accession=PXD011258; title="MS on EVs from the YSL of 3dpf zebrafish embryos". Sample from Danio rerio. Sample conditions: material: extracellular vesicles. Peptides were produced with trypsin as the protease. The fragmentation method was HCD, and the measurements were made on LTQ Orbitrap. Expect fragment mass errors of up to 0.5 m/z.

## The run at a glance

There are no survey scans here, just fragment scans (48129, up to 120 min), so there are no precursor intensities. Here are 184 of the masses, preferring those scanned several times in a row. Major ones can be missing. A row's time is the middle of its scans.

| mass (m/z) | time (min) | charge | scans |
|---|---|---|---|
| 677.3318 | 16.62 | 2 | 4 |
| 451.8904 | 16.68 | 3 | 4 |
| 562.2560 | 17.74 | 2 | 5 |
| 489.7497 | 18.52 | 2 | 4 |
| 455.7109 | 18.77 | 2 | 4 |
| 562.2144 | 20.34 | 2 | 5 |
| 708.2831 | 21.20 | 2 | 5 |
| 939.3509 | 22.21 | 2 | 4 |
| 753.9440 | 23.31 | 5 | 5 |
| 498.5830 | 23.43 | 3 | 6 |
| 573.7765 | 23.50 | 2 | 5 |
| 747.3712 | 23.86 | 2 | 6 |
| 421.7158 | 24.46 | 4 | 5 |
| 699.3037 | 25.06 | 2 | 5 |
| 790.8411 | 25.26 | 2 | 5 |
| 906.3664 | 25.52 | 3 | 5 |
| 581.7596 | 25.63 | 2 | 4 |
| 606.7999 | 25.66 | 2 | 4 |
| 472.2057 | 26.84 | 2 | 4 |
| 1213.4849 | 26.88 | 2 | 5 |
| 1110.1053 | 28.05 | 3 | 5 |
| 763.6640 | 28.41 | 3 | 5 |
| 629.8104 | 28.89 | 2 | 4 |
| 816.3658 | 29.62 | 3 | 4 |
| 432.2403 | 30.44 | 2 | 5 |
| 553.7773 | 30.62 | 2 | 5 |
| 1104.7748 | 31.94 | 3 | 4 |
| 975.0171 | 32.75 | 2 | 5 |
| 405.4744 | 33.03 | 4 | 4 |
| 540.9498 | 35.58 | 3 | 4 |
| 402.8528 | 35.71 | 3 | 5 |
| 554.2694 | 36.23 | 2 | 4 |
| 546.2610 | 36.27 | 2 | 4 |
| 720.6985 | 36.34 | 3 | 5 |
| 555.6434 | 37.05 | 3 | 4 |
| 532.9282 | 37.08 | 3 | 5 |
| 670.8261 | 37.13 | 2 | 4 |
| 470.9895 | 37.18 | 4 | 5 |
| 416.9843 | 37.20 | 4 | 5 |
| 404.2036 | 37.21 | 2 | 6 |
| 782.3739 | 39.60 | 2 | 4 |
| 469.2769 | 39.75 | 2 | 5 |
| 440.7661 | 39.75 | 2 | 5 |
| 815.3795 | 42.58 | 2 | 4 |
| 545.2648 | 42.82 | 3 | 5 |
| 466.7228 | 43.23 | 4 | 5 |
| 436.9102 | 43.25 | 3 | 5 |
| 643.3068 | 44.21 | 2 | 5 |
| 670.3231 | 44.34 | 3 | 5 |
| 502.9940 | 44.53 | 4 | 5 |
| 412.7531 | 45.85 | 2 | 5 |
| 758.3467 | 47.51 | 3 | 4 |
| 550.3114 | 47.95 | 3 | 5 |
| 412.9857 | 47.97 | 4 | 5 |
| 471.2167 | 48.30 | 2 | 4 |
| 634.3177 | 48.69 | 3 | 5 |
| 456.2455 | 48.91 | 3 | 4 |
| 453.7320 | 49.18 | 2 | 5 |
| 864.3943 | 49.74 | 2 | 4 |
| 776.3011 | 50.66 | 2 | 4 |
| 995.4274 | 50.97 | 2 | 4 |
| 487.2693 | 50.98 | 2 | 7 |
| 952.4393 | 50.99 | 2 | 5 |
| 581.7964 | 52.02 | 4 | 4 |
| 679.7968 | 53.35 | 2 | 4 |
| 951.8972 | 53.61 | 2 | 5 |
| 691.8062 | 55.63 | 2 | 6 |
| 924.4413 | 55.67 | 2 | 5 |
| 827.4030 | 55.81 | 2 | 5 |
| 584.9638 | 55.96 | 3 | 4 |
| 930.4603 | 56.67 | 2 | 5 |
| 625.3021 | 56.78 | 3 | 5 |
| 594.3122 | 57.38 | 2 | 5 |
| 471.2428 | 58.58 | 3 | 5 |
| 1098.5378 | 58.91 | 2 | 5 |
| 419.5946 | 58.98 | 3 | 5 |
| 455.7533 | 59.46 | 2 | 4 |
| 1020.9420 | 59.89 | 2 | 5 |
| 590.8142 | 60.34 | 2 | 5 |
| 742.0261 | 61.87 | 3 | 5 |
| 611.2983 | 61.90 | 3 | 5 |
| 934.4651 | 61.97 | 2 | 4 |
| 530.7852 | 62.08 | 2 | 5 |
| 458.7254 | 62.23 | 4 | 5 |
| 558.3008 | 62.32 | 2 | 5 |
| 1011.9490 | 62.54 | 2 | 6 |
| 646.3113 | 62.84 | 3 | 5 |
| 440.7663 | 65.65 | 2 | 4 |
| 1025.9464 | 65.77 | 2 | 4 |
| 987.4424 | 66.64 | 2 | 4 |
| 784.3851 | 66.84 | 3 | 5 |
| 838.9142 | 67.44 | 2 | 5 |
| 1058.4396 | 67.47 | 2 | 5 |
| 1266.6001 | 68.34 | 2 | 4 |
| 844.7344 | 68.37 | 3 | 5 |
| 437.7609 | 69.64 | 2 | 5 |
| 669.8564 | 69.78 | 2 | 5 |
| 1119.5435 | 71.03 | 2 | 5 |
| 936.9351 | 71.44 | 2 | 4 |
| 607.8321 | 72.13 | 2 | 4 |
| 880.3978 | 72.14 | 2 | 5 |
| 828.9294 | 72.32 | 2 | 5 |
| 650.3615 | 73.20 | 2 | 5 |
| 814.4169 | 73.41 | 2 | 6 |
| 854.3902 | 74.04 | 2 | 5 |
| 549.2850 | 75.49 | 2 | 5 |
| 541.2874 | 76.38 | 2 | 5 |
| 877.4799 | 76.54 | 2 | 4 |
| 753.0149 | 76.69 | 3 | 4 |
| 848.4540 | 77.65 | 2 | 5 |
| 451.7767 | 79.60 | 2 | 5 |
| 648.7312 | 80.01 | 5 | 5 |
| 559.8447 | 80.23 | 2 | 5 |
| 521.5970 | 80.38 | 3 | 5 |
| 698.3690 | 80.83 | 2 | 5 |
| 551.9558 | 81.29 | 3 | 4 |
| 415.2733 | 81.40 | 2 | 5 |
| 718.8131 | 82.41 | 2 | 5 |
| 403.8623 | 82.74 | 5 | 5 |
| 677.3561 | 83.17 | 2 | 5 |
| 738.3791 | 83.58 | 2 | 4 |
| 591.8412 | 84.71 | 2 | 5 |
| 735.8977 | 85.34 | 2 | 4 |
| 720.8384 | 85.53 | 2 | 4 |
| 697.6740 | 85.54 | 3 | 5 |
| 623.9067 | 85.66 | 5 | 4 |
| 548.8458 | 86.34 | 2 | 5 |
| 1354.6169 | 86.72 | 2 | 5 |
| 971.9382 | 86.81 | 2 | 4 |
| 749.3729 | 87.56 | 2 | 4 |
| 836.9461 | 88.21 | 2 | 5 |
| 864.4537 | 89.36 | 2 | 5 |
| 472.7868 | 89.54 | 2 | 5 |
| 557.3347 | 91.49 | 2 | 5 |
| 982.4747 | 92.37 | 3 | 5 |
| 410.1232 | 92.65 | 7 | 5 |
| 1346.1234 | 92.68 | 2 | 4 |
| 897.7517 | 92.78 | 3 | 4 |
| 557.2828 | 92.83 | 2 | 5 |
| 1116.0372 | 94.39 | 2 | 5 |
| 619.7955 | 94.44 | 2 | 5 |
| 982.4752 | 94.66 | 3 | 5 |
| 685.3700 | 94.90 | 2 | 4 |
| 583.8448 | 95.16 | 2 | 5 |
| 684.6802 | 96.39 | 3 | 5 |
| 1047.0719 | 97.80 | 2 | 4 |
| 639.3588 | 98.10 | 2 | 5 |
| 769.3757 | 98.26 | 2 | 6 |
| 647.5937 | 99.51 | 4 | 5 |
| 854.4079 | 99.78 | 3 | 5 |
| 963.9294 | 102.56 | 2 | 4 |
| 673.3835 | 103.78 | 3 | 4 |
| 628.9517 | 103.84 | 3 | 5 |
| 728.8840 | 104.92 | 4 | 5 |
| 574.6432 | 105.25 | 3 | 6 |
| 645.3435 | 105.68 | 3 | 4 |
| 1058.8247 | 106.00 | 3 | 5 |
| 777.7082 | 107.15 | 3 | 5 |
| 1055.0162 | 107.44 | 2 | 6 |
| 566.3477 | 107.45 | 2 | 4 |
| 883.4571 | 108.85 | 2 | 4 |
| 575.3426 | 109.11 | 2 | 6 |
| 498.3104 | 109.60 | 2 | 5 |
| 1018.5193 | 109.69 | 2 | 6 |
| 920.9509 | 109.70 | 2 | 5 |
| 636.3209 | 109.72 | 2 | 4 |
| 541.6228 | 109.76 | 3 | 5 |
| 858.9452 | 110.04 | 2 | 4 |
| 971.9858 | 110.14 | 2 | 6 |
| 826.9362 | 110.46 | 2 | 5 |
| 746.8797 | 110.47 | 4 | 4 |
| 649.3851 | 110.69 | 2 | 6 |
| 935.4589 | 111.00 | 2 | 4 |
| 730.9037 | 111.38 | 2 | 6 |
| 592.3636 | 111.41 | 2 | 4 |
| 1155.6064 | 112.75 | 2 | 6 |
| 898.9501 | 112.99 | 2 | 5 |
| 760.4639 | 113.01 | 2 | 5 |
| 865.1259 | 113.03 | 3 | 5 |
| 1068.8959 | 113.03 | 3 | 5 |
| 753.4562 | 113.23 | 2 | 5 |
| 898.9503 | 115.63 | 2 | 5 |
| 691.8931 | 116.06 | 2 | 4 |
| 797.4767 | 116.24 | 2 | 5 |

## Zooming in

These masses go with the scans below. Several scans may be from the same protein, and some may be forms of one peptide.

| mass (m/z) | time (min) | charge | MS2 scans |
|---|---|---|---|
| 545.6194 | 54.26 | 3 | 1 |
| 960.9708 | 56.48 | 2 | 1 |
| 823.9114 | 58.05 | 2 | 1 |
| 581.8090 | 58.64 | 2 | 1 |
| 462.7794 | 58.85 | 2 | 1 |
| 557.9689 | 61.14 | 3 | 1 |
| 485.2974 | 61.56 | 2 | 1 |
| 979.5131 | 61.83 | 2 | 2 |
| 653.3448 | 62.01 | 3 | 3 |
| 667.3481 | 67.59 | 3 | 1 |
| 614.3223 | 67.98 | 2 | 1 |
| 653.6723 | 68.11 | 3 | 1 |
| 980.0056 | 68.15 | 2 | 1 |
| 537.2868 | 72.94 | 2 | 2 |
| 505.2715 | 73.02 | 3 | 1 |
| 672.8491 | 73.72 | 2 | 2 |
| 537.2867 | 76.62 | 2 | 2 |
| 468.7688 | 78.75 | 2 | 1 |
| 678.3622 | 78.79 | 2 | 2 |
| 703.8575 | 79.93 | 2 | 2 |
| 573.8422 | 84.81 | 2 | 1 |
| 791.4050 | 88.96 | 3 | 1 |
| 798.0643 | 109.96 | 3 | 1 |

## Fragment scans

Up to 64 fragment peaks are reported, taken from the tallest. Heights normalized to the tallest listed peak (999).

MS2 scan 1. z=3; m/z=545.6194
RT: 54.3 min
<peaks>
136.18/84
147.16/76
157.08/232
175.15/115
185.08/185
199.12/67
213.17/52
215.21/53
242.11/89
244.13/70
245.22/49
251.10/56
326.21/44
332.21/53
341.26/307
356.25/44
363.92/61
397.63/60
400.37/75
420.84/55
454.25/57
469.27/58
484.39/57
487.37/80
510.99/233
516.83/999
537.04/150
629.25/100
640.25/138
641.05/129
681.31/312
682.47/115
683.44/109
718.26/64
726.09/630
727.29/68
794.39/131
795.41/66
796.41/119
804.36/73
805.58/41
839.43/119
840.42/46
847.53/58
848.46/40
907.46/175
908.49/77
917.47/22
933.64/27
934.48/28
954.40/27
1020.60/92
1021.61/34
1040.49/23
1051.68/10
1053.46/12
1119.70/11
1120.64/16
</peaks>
ID: SPGNC(cam)VLLLHGSPQR, probability 0.99
Source protein: C-type mannose receptor 2 (mrc2, A0A286YBI9)
Fragment annotation: [(516.83, "y14(3+)"), (726.09, "y13(2+)"), (681.31, "y6"), (341.26, "y6(2+) or y9(3+)"), (510.99, "y9(2+)"), (157.08, "a2 or y1-H2O"), (185.08, "b2"), (907.46, "y8"), (640.25, "y11(2+)"), (794.39, "y7"), (682.47, "y6 iso1"), (175.15, "y1"), (1020.60, "y9"), (242.11, "b3"), (487.37, "y4"), (908.49, "y8 iso1"), (400.37, "y3"), (244.13, "y4(2+)"), (795.41, "y7 iso1"), (397.63, "y7(2+)"), (454.25, "y8(2+)"), (356.25, "b4"), (1021.61, "y9 iso1"), (954.40, "b9"), (1119.70, "y10")]

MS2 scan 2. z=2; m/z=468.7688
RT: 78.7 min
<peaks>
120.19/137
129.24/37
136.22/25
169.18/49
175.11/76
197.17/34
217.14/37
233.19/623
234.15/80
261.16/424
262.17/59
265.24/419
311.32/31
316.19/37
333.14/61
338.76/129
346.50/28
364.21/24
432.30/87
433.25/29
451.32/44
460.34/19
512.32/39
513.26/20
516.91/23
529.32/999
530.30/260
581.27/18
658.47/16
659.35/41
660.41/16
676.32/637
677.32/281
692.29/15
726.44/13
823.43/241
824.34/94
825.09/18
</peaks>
ID: IFFPVSAR, probability 0.99
Source protein: ATPase H+-transporting accessory protein 1b (atp6ap1b, A2AR67)
Fragment annotation: [(529.32, "y5"), (676.32, "y6"), (233.19, "a2"), (261.16, "b2"), (265.24, "y5(2+)"), (677.32, "y6 iso1"), (530.30, "y5 iso1"), (823.43, "y7"), (120.19, "imm F"), (338.76, "y6(2+)"), (824.34, "y7 iso1"), (432.30, "y4"), (175.11, "y1"), (333.14, "y3"), (659.35, "y6-NH3"), (512.32, "y5-NH3"), (316.19, "y3-NH3"), (433.25, "y4 iso1"), (660.41, "y6-NH3 iso1")]

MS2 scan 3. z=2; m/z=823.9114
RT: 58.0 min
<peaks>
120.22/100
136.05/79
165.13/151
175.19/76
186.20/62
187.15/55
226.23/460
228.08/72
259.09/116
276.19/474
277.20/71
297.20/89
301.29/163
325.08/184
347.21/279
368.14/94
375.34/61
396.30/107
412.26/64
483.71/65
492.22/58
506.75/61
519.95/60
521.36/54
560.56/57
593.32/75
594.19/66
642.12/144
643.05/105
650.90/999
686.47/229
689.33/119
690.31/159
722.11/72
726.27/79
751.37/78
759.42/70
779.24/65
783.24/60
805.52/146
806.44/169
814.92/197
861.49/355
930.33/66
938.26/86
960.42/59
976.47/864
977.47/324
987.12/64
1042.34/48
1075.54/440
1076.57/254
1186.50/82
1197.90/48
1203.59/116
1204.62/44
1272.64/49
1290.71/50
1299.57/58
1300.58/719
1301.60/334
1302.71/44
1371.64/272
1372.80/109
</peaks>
ID: FQAPQVN(deam)GDSVQTVR, probability 0.90; FQAPQVNGDSVQ(deam)TVR, probability 0.05
Source protein: Pregnancy zone protein isoform X5 (a2m3a, A0A8M6YXV1)
Fragment annotation (top candidate): [(650.90, "y12(2+)"), (976.47, "y9"), (1300.58, "y12"), (276.19, "b2"), (1075.54, "y10"), (861.49, "y8"), (1301.60, "y12 iso1"), (977.47, "y9 iso1"), (347.21, "b3"), (1371.64, "y13"), (1076.57, "y10 iso1"), (686.47, "y13(2+)"), (814.92, "prec-H2O(2+)"), (642.12, "y12-H2O(2+)"), (689.33, "y6"), (259.09, "b2-NH3"), (1203.59, "y11"), (1372.80, "y13 iso1"), (1186.50, "y11-NH3"), (175.19, "y1"), (593.32, "y11-H2O(2+)"), (930.33, "a9"), (375.34, "y3"), (1272.64, "b12"), (1204.62, "y11 iso1")]

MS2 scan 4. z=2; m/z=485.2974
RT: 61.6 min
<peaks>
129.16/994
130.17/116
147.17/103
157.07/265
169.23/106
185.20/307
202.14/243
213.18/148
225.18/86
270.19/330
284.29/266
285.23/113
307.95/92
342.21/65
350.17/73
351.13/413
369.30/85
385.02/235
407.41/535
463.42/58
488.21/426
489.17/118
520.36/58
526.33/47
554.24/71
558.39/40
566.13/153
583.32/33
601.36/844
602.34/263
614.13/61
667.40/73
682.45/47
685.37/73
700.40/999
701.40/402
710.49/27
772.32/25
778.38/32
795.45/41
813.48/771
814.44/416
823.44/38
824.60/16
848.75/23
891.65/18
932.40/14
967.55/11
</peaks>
ID: GVIVLHGFK, probability 0.99
Source protein: Pregnancy zone protein isoform X5 (a2m3a, A0A8M6YXV1)
Fragment annotation: [(700.40, "y6"), (129.16, "a2"), (601.36, "y5"), (813.48, "y7"), (407.41, "y7(2+)"), (488.21, "y4"), (814.44, "y7 iso1"), (351.13, "y3"), (701.40, "y6 iso1"), (270.19, "b3"), (157.07, "b2"), (602.34, "y5 iso1"), (489.17, "y4 iso1"), (147.17, "y1"), (369.30, "b4"), (682.45, "y6-H2O"), (823.44, "b8"), (583.32, "y5-H2O"), (824.60, "b8 iso1")]

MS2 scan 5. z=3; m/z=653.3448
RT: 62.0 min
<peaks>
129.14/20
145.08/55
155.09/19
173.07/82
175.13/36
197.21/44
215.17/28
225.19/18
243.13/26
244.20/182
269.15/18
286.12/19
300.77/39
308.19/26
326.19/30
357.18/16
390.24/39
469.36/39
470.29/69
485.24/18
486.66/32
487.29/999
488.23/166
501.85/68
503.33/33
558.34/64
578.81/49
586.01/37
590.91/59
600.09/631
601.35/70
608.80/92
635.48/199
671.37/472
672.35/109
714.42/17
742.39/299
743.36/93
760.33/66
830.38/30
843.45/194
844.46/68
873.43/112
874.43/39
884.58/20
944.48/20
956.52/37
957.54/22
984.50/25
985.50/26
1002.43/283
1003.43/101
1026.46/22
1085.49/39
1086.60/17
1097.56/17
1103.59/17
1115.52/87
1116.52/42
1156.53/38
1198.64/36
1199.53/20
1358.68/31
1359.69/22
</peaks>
ID: ATNSEKEIELTAALPSQR, probability 0.99
Source protein: Vitellogenin 1 (vtg1, Q1LWN2)
Fragment annotation: [(487.29, "y4"), (600.09, "y11(2+)"), (671.37, "y6"), (742.39, "y7"), (1002.43, "b9"), (635.48, "b12-H2O(2+)"), (843.45, "y8"), (244.20, "y4(2+)"), (488.23, "y4 iso1"), (873.43, "b8"), (672.35, "y6 iso1"), (1003.43, "b9 iso1"), (743.36, "y7 iso1"), (608.80, "b11(2+)"), (1115.52, "b10"), (173.07, "b2"), (501.85, "b9(2+)"), (844.46, "y8 iso1"), (760.33, "b7"), (590.91, "y11-H2O(2+)"), (145.08, "a2"), (1116.52, "b10 iso1"), (1085.49, "y10"), (300.77, "y5(2+)"), (390.24, "y3"), (874.43, "b8 iso1"), (956.52, "y9"), (1198.64, "y11"), (175.13, "y1"), (503.33, "b5"), (1358.68, "b13"), (985.50, "b9-NH3"), (984.50, "b9-H2O"), (1359.69, "b13 iso1"), (957.54, "y9 iso1"), (1086.60, "y10 iso1")]

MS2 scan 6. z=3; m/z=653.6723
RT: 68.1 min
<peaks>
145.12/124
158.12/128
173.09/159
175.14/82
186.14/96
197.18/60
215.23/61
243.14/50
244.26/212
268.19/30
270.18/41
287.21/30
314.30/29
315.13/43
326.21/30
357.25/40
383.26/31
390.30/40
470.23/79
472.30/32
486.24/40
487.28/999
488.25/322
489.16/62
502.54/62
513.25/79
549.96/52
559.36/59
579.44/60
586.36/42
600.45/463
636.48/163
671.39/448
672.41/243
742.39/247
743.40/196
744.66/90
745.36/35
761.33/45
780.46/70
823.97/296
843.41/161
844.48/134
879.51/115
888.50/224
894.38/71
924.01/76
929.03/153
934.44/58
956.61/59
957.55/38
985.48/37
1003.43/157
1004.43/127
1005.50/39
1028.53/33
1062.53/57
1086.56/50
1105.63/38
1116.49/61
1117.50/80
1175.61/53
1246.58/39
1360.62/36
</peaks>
Against scan 5, the neutral mass is about 0.98 Da heavier. The peaks in common include scan 5's y1, y3, y4, y4(2+), y6, y7, y8 and y9.
ID: ATN(deam)SEKEIELTAALPSQR, probability 0.90
Source protein: Vitellogenin 1 (vtg1, Q1LWN2)
Fragment annotation: [(487.28, "y4"), (671.39, "y6"), (488.25, "y4 iso1"), (742.39, "y7"), (672.41, "y6 iso1"), (244.26, "y4(2+)"), (843.41, "y8"), (173.09, "b2"), (1003.43, "b9"), (158.12, "y1-NH3"), (1004.43, "b9 iso1"), (145.12, "a2"), (175.14, "y1"), (1116.49, "b10"), (956.61, "y9"), (761.33, "b7"), (270.18, "b3-H2O"), (390.30, "y3"), (957.55, "y9 iso1"), (985.48, "b9-H2O")]

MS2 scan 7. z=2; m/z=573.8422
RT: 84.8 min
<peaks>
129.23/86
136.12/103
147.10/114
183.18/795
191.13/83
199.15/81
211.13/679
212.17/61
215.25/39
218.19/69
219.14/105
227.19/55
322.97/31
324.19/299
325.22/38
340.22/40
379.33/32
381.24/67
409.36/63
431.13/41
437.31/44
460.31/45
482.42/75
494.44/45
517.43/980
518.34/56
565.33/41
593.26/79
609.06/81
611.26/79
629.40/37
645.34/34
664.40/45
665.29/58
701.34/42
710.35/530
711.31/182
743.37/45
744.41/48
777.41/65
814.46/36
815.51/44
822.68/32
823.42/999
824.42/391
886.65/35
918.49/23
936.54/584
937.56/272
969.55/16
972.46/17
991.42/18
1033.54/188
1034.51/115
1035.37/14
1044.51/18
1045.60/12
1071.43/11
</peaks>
ID: LPIIVT(fo)TYAK, probability 0.85; LPIIVTT(fo)YAK, probability 0.05
Source protein: Vitellogenin 1 (vtg1, Q1LWN2)
Fragment annotation (top candidate): [(823.42, "y7"), (517.43, "y9(2+)"), (183.18, "a2"), (211.13, "b2"), (936.54, "y8"), (710.35, "y6"), (824.42, "y7 iso1"), (324.19, "b3"), (937.56, "y8 iso1"), (1033.54, "y9"), (711.31, "y6 iso1"), (1034.51, "y9 iso1"), (147.10, "y1"), (136.12, "imm Y"), (129.23, "y1-H2O"), (593.26, "y5-H2O"), (611.26, "y5"), (218.19, "y2"), (381.24, "y3"), (409.36, "a4"), (665.29, "b6"), (437.31, "b4"), (918.49, "y8-H2O")]

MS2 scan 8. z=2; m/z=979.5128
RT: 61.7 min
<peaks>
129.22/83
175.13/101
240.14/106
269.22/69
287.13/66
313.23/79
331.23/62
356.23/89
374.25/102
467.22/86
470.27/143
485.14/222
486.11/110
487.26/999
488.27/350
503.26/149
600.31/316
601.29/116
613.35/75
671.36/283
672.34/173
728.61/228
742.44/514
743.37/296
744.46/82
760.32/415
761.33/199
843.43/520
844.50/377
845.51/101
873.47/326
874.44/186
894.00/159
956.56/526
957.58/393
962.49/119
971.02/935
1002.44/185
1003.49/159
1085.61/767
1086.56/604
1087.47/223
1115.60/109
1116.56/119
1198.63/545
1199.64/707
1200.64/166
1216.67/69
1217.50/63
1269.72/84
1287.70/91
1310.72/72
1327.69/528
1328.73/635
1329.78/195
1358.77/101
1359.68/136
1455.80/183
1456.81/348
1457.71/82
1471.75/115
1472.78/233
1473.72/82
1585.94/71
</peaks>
Same neutral mass as scan 5, in a different charge state and at about the same time. Recurring here: scan 5's y1, y4, y6, y7, y8, y9, y10 and y11.
ID: ATNSEKEIELTAALPSQR, probability 0.99
Source protein: Vitellogenin 1 (vtg1, Q1LWN2)
Fragment annotation: [(487.26, "y4"), (1085.61, "y10"), (1086.56, "y10 iso1"), (1198.63, "y11"), (1327.69, "y12"), (956.56, "y9"), (843.43, "y8"), (742.44, "y7"), (760.32, "b7"), (957.58, "y9 iso1"), (488.27, "y4 iso1"), (873.47, "b8"), (600.31, "y5"), (671.36, "y6"), (728.61, "y13(2+)"), (485.14, "b5-H2O"), (761.33, "b7 iso1"), (874.44, "b8 iso1"), (1002.44, "b9"), (1455.80, "y13"), (503.26, "b5"), (601.29, "y5 iso1"), (1471.75, "b14"), (1115.60, "b10"), (374.25, "b4"), (1358.77, "b13"), (175.13, "y1"), (1287.70, "b12"), (356.23, "b4-H2O"), (613.35, "b6-H2O"), (1310.72, "y12-NH3"), (269.22, "b3-H2O"), (1216.67, "b11"), (287.13, "b3"), (1217.50, "b11 iso1")]

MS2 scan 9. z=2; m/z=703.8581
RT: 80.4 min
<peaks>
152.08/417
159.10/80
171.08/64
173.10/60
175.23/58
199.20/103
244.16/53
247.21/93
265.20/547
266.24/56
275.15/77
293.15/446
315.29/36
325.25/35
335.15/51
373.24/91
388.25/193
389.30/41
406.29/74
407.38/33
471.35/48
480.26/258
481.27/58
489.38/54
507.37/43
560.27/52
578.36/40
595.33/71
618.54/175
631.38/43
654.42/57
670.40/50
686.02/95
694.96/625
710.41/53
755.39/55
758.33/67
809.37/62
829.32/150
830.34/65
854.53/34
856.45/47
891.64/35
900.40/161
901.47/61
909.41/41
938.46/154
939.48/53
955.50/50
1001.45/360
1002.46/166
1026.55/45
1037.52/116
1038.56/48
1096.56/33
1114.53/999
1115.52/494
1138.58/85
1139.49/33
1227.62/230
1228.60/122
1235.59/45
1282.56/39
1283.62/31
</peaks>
ID: (ac)-HILTAAYDTGFR, probability 0.75
Source protein: Vitellogenin 1 (vtg1, Q1LWN2), if the peptide is right
Fragment annotation: [(1114.53, "y10"), (694.96, "prec-H2O(2+)"), (265.20, "a2"), (1115.52, "y10 iso1"), (293.15, "b2"), (152.08, "a1"), (1001.45, "y9"), (480.26, "y4"), (1227.62, "y11"), (388.25, "b3-H2O"), (1002.46, "y9 iso1"), (900.40, "y8"), (829.32, "y7"), (1228.60, "y11 iso1"), (275.15, "b2-H2O"), (406.29, "b3"), (595.33, "y5"), (758.33, "y6"), (830.34, "y7 iso1"), (901.47, "y8 iso1"), (481.27, "y4 iso1"), (175.23, "y1"), (489.38, "b4-H2O"), (560.27, "b5-H2O"), (631.38, "b6-H2O"), (507.37, "b4"), (909.41, "b8-H2O"), (389.30, "b3-H2O iso1"), (578.36, "b5"), (1096.56, "y10-H2O")]

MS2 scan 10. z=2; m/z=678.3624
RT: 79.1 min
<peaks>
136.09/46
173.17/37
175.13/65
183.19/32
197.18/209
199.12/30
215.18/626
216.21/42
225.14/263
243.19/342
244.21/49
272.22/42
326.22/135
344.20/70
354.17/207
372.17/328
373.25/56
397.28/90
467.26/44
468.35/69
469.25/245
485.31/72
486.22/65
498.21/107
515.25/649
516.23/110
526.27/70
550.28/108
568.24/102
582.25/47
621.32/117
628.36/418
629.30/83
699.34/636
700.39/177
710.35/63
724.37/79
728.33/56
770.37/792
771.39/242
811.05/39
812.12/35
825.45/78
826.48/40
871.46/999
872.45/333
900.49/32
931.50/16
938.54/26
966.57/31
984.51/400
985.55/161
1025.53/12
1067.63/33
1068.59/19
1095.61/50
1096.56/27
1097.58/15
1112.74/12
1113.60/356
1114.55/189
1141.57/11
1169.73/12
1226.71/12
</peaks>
ID: EIELTAALPS(fo)QR, probability 0.85
Source protein: Vitellogenin 1 (vtg1, Q1LWN2)
Fragment annotation: [(871.46, "y8"), (770.37, "y7"), (515.25, "y4"), (699.34, "y6"), (215.18, "a2"), (628.36, "y5"), (984.51, "y9"), (1113.60, "y10"), (243.19, "b2"), (872.45, "y8 iso1"), (372.17, "b3"), (225.14, "b2-H2O"), (771.39, "y7 iso1"), (354.17, "b3-H2O"), (1114.55, "y10 iso1"), (700.39, "y6 iso1"), (985.55, "y9 iso1"), (516.23, "y4 iso1"), (498.21, "y4-NH3"), (568.24, "b5-H2O"), (629.30, "y5 iso1"), (485.31, "b4"), (344.20, "a3"), (175.13, "y1"), (710.35, "b7-H2O"), (373.25, "b3 iso1"), (728.33, "b7"), (1095.61, "y10-H2O"), (467.26, "b4-H2O"), (966.57, "y9-H2O"), (938.54, "b9"), (1226.71, "y11")]

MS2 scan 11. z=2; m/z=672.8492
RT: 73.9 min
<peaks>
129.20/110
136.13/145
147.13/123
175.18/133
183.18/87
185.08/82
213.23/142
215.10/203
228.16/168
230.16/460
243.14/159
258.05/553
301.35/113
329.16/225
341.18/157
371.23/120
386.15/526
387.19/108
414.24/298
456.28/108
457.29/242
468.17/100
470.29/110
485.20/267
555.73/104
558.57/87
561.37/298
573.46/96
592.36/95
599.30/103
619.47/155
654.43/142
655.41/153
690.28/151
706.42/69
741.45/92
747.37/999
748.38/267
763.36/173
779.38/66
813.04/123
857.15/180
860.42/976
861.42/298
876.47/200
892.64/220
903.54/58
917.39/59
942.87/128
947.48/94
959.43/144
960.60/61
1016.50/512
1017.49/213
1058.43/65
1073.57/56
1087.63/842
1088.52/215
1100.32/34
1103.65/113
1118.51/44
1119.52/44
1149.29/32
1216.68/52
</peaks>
ID: (cam)-AEAGVLGEFPAAR, probability 0.85
Source protein: Vitellogenin 1 (vtg1, Q1LWN2)
Fragment annotation: [(747.37, "y7"), (860.42, "y8"), (1087.63, "y11"), (258.05, "b2"), (386.15, "b4"), (1016.50, "y10"), (230.16, "a2"), (561.37, "y5"), (861.42, "y8 iso1"), (414.24, "y4"), (485.20, "b5"), (748.38, "y7 iso1"), (457.29, "a5"), (329.16, "b3"), (1088.52, "y11 iso1"), (1017.49, "y10 iso1"), (228.16, "y2-H2O"), (655.41, "b7"), (690.28, "y6"), (959.43, "y9"), (175.18, "y1"), (129.20, "b1"), (387.19, "b4 iso1"), (960.60, "y9 iso1"), (903.54, "a9"), (1216.68, "y12")]

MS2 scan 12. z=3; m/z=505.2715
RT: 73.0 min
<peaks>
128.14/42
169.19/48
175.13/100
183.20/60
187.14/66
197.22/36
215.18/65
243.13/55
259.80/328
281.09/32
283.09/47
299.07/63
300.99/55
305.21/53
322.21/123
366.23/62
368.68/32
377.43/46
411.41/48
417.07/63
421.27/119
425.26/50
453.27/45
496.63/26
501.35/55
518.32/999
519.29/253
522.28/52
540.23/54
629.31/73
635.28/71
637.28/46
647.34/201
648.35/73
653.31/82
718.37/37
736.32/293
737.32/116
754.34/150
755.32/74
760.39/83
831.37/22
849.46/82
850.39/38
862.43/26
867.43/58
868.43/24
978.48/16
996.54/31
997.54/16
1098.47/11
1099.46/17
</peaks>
ID: unidentified

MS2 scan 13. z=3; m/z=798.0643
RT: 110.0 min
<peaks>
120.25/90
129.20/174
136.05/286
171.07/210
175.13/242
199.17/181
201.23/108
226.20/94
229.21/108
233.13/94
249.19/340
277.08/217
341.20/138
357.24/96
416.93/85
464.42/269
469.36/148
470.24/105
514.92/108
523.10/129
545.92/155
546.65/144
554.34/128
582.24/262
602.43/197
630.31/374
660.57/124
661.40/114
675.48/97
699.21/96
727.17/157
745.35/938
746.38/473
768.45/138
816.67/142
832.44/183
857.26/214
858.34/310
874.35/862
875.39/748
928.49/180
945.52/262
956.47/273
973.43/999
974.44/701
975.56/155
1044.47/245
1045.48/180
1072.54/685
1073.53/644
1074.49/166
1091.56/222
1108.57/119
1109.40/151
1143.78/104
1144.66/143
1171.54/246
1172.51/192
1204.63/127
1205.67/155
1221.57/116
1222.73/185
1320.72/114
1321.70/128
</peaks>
ID: FEPQDQLYSLVVVEDNNNIR, probability 0.99
Source protein: Pregnancy zone protein isoform X5 (a2m3a, A0A8M6YXV1)
Fragment annotation: [(973.43, "y8"), (745.35, "y6"), (874.35, "y7"), (974.44, "y8 iso1"), (1072.54, "y9"), (746.38, "y6 iso1"), (630.31, "y5"), (249.19, "a2"), (858.34, "b7"), (136.05, "imm Y"), (1171.54, "y10"), (175.13, "y1"), (277.08, "b2"), (602.43, "b10-H2O(2+)"), (1172.51, "y10 iso1"), (1109.40, "b19(2+)"), (1108.57, "b9"), (1221.57, "b10"), (1320.72, "b11")]

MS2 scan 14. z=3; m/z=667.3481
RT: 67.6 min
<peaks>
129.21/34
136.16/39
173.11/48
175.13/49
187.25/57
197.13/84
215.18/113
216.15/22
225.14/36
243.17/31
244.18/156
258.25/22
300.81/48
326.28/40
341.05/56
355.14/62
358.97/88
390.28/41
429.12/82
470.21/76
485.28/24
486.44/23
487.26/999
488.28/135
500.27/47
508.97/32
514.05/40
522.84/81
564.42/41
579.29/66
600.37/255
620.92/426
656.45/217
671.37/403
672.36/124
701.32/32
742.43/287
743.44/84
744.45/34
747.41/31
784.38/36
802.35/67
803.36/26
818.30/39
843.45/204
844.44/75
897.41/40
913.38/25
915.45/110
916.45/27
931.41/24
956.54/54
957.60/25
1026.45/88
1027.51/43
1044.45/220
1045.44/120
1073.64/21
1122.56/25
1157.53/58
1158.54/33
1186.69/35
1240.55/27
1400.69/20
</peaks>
Compared with scan 5, the neutral mass is about 42.01 Da heavier. Shared peaks include that scan's y3, y4, y4(2+), y5(2+), y6, y7, y8 and y9. Shifted by that mass, divided by the ion's charge: scan 5's b2 to 215.18, b7 to 802.35, b8 to 915.45, b9 to 1044.45, b9(2+) to 522.84.
ID: (ac)-ATNSEKEIELTAALPSQR, probability 0.85
Source protein: Vitellogenin 1 (vtg1, Q1LWN2)
Fragment annotation: [(487.26, "y4"), (620.92, "b11-H2O(2+)"), (671.37, "y6"), (742.43, "y7"), (600.37, "y5"), (1044.45, "b9"), (656.45, "b12-H2O(2+)"), (843.45, "y8"), (244.18, "y4(2+)"), (488.28, "y4 iso1"), (672.36, "y6 iso1"), (1045.44, "b9 iso1"), (215.18, "b2"), (915.45, "b8"), (1026.45, "b9-H2O"), (197.13, "b2-H2O"), (743.44, "y7 iso1"), (522.84, "b9(2+)"), (844.44, "y8 iso1"), (802.35, "b7"), (579.29, "b10(2+)"), (1157.53, "b10"), (956.54, "y9"), (175.13, "y1"), (300.81, "y5(2+)"), (1027.51, "b9-H2O iso1"), (390.28, "y3"), (897.41, "b8-H2O"), (1158.54, "b10 iso1"), (916.45, "b8 iso1"), (803.36, "b7 iso1"), (913.38, "b17(2+)"), (957.60, "y9 iso1"), (1400.69, "b13")]

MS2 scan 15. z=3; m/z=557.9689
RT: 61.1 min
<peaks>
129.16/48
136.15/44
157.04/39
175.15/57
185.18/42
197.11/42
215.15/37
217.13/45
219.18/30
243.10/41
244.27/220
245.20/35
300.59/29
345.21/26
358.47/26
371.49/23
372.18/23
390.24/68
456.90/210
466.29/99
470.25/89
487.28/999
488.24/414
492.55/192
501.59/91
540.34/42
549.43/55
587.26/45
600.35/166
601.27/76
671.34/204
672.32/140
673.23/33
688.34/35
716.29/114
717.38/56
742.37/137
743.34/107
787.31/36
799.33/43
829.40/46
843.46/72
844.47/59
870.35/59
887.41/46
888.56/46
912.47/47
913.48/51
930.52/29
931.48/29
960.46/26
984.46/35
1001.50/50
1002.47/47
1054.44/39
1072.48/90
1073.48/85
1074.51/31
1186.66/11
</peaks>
Relative to scan 8, this peptide measures about 286.13 Da lighter. Recurring here: that scan's y1, y4, y5, y6, y7 and y8. Shifted by that mass: scan 8's b5 to 217.13 (b2 here), b8 to 587.26 (b5 here), b9 to 716.29 (b6 here), b10 to 829.40 (b7 here), b11 to 930.52 (b8 here).
ID: SEKEIELTAALPSQR, probability 0.99
Source protein: Vitellogenin 1 (vtg1, Q1LWN2)
Fragment annotation: [(487.28, "y4"), (488.24, "y4 iso1"), (244.27, "y4(2+)"), (456.90, "b8-H2O(2+)"), (671.34, "y6"), (492.55, "b9-H2O(2+) or b9-NH3(2+)"), (600.35, "y5"), (742.37, "y7"), (716.29, "b6"), (501.59, "b9(2+)"), (1072.48, "b10"), (601.27, "y5 iso1"), (843.46, "y8"), (390.24, "y3"), (175.15, "y1"), (717.38, "b6 iso1"), (913.48, "b8-NH3"), (1001.50, "b9"), (912.47, "b8-H2O"), (829.40, "b7"), (217.13, "b2"), (587.26, "b5"), (984.46, "b9-NH3"), (688.34, "a6"), (930.52, "b8"), (345.21, "b3")]

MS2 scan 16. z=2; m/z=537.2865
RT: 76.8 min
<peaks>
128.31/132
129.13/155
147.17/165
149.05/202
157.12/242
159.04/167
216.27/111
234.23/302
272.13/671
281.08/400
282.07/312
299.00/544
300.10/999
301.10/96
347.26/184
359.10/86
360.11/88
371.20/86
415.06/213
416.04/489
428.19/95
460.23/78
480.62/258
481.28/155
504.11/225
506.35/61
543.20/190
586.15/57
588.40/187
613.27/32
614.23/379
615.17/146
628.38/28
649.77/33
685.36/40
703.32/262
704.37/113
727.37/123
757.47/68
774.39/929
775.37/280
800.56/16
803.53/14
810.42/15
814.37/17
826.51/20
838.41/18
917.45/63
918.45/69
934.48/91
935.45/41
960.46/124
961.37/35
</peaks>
ID: (+26)-IC(cam)ADGALLSK, probability 0.90
Source protein: Vitellogenin 1 (vtg1, Q1LWN2)
Fragment annotation: [(300.10, "b2"), (774.39, "y8"), (272.13, "a2"), (614.23, "b6"), (234.23, "y2"), (775.37, "y8 iso1"), (703.32, "y7"), (543.20, "b5"), (588.40, "y6"), (347.26, "y3"), (147.17, "y1"), (129.13, "y1-H2O"), (615.17, "b6 iso1"), (727.37, "b7"), (704.37, "y7 iso1"), (934.48, "y9"), (371.20, "b3"), (460.23, "y4"), (757.47, "y8-NH3"), (917.45, "y9-NH3"), (586.15, "a6"), (935.45, "y9 iso1"), (685.36, "y7-H2O")]

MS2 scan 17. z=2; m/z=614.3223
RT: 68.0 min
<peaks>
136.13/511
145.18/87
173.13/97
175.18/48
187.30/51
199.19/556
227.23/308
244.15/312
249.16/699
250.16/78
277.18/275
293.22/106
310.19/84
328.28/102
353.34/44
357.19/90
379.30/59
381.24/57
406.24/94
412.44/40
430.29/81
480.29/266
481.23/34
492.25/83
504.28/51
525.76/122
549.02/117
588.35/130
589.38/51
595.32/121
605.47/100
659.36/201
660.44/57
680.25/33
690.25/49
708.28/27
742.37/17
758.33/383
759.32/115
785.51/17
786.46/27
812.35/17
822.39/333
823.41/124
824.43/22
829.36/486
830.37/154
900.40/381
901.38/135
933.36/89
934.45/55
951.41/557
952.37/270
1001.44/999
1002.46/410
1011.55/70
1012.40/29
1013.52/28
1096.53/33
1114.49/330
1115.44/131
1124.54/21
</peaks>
ID: ILTAAYDTGFR, probability 0.99
Source protein: Vitellogenin 1 (vtg1, Q1LWN2)
Fragment annotation: [(1001.44, "y9"), (199.19, "a2"), (136.13, "imm Y"), (829.36, "y7"), (1002.46, "y9 iso1"), (758.33, "y6"), (900.40, "y8"), (1114.49, "y10"), (227.23, "b2"), (480.29, "y4"), (830.37, "y7 iso1"), (901.38, "y8 iso1"), (1115.44, "y10 iso1"), (595.32, "y5"), (759.32, "y6 iso1"), (328.28, "b3"), (605.47, "prec-H2O(2+)"), (406.24, "y7-H2O(2+)"), (310.19, "b3-H2O"), (492.25, "y9-H2O(2+)"), (379.30, "y3"), (381.24, "b4-H2O"), (175.18, "y1"), (481.23, "y4 iso1"), (1096.53, "y10-H2O"), (812.35, "y7-NH3")]

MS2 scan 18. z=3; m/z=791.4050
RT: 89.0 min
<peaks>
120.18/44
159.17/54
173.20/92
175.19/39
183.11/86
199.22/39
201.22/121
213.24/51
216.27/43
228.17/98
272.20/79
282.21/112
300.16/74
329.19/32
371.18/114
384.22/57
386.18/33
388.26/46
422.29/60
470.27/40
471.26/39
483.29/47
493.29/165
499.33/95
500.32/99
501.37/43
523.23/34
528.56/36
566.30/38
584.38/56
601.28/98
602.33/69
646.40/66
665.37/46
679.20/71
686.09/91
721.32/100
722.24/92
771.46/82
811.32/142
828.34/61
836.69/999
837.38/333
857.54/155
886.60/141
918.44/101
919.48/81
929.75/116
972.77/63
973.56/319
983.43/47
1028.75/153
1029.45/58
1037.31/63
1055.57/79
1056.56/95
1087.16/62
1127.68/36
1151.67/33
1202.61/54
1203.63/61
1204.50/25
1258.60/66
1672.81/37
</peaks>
ID: VTVQSSVPTGDVFHFAVTPNNR, probability 0.99
Source protein: Pregnancy zone protein isoform X5 (a2m3a, A0A8M6YXV1)
Fragment annotation: [(836.69, "y15(2+)"), (837.38, "b16(2+)"), (201.22, "b2"), (929.75, "y17(2+)"), (282.21, "b3-H2O"), (918.44, "y8"), (500.32, "y4"), (601.28, "y5"), (173.20, "a2"), (686.09, "y19-H2O(3+) or y19-NH3(3+)"), (183.11, "b2-H2O"), (771.46, "y7"), (1055.57, "y9"), (300.16, "b3"), (1037.31, "y19(2+)"), (1202.61, "y10"), (483.29, "y4-NH3"), (120.18, "imm F"), (501.37, "y4 iso1"), (175.19, "y1"), (1672.81, "b16"), (528.56, "y9(2+)")]

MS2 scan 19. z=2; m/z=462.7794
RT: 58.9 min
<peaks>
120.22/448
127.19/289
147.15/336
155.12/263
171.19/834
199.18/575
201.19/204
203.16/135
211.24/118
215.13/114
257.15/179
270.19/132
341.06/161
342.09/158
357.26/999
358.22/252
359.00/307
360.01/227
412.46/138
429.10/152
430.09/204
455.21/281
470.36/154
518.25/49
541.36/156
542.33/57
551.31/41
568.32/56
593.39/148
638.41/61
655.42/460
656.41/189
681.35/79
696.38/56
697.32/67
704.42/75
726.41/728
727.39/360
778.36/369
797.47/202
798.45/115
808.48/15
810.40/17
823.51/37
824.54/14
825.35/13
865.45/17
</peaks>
ID: KDPNLPLK, probability 0.85
Source protein: unspecific monooxygenase (cyp3c1, Q7ZTW6)
Fragment annotation: [(357.26, "y3"), (778.36, "b7"), (147.15, "y1"), (455.21, "b4"), (358.22, "y3 iso1"), (470.36, "y4"), (681.35, "y6"), (568.32, "b5"), (551.31, "b5-NH3")]

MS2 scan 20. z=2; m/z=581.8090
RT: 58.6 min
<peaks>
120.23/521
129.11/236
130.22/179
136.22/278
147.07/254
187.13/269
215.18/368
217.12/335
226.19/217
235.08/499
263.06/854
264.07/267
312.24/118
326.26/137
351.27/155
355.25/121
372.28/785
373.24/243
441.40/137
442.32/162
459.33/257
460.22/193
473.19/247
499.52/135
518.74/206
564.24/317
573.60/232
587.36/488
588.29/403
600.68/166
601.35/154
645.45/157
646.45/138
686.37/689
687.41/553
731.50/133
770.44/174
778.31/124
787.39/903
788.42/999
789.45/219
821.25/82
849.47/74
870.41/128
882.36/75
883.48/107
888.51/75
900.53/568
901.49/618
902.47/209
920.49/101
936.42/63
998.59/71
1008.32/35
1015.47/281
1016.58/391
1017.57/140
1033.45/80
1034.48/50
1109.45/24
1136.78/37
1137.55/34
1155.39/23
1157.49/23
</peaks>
ID: FDLTVNTPQK, probability 0.99
Source protein: Pregnancy zone protein isoform X5 (a2m3a, A0A8M6YXV1)
Fragment annotation: [(787.39, "y7"), (263.06, "b2"), (372.28, "y3"), (686.37, "y6"), (900.53, "y8"), (235.08, "a2"), (587.36, "y5"), (1016.58, "b9"), (1015.47, "y9"), (459.33, "b4-H2O"), (147.07, "y1"), (473.19, "y4"), (373.24, "y3 iso1"), (129.11, "y1-H2O"), (770.44, "y7-NH3"), (1017.57, "b9 iso1"), (870.41, "b8-H2O"), (355.25, "y3-NH3"), (883.48, "y8-NH3"), (882.36, "y8-H2O"), (888.51, "b8")]

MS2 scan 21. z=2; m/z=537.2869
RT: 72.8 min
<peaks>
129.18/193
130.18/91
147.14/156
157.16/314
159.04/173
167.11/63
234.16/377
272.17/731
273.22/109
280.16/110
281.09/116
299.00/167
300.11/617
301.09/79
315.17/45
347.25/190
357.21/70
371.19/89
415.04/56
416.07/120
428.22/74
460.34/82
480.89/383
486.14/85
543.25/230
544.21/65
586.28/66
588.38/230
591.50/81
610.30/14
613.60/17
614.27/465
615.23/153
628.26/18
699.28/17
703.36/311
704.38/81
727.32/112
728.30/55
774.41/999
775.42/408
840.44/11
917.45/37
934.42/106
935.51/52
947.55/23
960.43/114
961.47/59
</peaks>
The same precursor as scan 16, but 4 min earlier. The peaks in common include that scan's y1, y2, y3, y4, y6, y7, y8 and y9.
ID: (+26)-IC(cam)ADGALLSK, probability 0.90
Source protein: Vitellogenin 1 (vtg1, Q1LWN2)
Fragment annotation: [(774.41, "y8"), (272.17, "a2"), (300.11, "b2"), (614.27, "b6"), (775.42, "y8 iso1"), (234.16, "y2"), (703.36, "y7"), (588.38, "y6"), (543.25, "b5"), (129.18, "y1-H2O"), (347.25, "y3"), (147.14, "y1"), (615.23, "b6 iso1"), (727.32, "b7"), (934.42, "y9"), (371.19, "b3"), (486.14, "b4"), (460.34, "y4"), (704.38, "y7 iso1"), (586.28, "a6"), (544.21, "b5 iso1"), (728.30, "b7 iso1"), (935.51, "y9 iso1"), (917.45, "y9-NH3"), (840.44, "b8")]

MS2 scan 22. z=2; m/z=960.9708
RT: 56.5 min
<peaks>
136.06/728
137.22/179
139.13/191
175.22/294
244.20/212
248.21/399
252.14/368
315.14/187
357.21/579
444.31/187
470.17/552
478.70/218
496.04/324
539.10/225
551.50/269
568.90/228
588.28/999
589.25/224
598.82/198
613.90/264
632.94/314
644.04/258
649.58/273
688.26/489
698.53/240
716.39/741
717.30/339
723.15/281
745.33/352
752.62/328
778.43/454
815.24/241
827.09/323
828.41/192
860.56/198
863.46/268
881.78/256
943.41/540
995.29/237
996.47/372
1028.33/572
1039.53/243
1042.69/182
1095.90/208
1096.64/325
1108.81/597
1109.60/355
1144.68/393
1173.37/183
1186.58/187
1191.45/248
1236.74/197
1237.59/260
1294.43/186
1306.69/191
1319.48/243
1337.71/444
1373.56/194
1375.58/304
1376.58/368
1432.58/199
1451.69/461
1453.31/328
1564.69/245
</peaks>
ID: LDQINTQLDQC(cam)SSAVTK, probability 0.99
Source protein: Structural maintenance of chromosomes protein (smc4, E7FGC2)
Fragment annotation: [(357.21, "b3"), (470.17, "b4"), (1451.69, "y13"), (1337.71, "y12"), (248.21, "y2"), (863.46, "y8-NH3"), (1564.69, "y14"), (1236.74, "y11")]

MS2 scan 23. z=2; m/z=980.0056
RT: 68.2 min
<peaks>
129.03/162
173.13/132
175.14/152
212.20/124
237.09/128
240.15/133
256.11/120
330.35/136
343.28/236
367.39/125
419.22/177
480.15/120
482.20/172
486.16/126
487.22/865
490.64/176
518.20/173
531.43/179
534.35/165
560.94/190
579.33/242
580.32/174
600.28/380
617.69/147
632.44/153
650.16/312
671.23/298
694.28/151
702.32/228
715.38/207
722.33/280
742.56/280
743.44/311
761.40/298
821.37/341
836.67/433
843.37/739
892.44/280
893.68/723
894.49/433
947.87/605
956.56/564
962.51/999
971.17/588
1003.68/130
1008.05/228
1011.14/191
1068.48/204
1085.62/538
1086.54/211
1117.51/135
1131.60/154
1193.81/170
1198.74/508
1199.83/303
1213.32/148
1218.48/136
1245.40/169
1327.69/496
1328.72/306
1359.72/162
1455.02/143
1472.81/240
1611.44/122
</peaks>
Same neutral mass as scan 6, at another charge and at about the same time. Shared peaks include that scan's b7, b9, y1, y4, y6, y7, y8 and y9.
ID: ATN(deam)SEKEIELTAALPSQR, probability 0.95
Source protein: Vitellogenin 1 (vtg1, Q1LWN2)
Fragment annotation: [(487.22, "y4"), (843.37, "y8"), (971.17, "prec-H2O(2+)"), (956.56, "y9"), (1085.62, "y10"), (1198.74, "y11"), (1327.69, "y12"), (836.67, "y15(2+)"), (600.28, "y5"), (743.44, "b7-H2O"), (1328.72, "y12 iso1"), (1199.83, "y11 iso1"), (671.23, "y6"), (761.40, "b7"), (742.56, "y7"), (1472.81, "b14"), (1086.54, "y10 iso1"), (1359.72, "b13"), (632.44, "b6"), (175.14, "y1"), (173.13, "b2"), (1003.68, "b9"), (486.16, "b5-H2O")]

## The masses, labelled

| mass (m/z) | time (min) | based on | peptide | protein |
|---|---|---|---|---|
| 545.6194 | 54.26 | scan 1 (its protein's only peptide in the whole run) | SPGNC(cam)VLLLHGSPQR | mrc2 (rests on one peptide) |
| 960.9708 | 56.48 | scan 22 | LDQINTQLDQC(cam)SSAVTK | smc4 |
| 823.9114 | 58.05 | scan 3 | FQAPQVN(deam)GDSVQTVR (site uncertain) | a2m3a |
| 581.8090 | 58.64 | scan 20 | FDLTVNTPQK | a2m3a |
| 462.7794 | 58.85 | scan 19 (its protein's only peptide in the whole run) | KDPNLPLK | cyp3c1 (rests on one peptide) |
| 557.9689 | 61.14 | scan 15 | SEKEIELTAALPSQR | vtg1 |
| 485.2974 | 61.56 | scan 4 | GVIVLHGFK | a2m3a |
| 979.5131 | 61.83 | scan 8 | ATNSEKEIELTAALPSQR | vtg1 |
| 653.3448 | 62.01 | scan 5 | ATNSEKEIELTAALPSQR | vtg1 |
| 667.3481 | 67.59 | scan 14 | (ac)-ATNSEKEIELTAALPSQR | vtg1 |
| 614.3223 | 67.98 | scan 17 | ILTAAYDTGFR | vtg1 |
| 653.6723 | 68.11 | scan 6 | ATN(deam)SEKEIELTAALPSQR | vtg1 |
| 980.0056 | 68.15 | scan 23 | ATN(deam)SEKEIELTAALPSQR | vtg1 |
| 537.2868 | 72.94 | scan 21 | (+26)-IC(cam)ADGALLSK | vtg1 |
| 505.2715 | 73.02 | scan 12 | unlabelled | - |
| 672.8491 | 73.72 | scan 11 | (cam)-AEAGVLGEFPAAR | vtg1 |
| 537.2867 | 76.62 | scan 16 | (+26)-IC(cam)ADGALLSK | vtg1 |
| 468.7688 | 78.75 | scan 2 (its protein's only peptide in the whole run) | IFFPVSAR | atp6ap1b (rests on one peptide) |
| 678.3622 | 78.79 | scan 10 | EIELTAALPS(fo)QR | vtg1 |
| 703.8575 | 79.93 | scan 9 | (ac)-HILTAAYDTGFR (uncertain) | vtg1, if the peptide is right |
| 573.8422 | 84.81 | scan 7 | LPIIVT(fo)TYAK (site uncertain) | vtg1 |
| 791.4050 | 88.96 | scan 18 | VTVQSSVPTGDVFHFAVTPNNR | a2m3a |
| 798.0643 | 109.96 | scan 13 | FEPQDQLYSLVVVEDNNNIR | a2m3a |

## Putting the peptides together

- Scans 3, 4, 13, 18 and 20: 5 peptides of Pregnancy zone protein isoform X5 (a2m3a, A0A8M6YXV1). These scans cover residues 108-122, 173-192, 246-255, 523-531 and 1272-1293 of its 1465 residues.
- Scans 5, 6, 7, 8, 10, 11, 14, 15, 16, 17, 21 and 23: 7 peptides of Vitellogenin 1 (vtg1, Q1LWN2). These scans cover residues 1214-1223, 1245-1257, 1265-1274, 1280-1290 and 1294-1311 of its 1362 residues. Scan 9 may belong here too.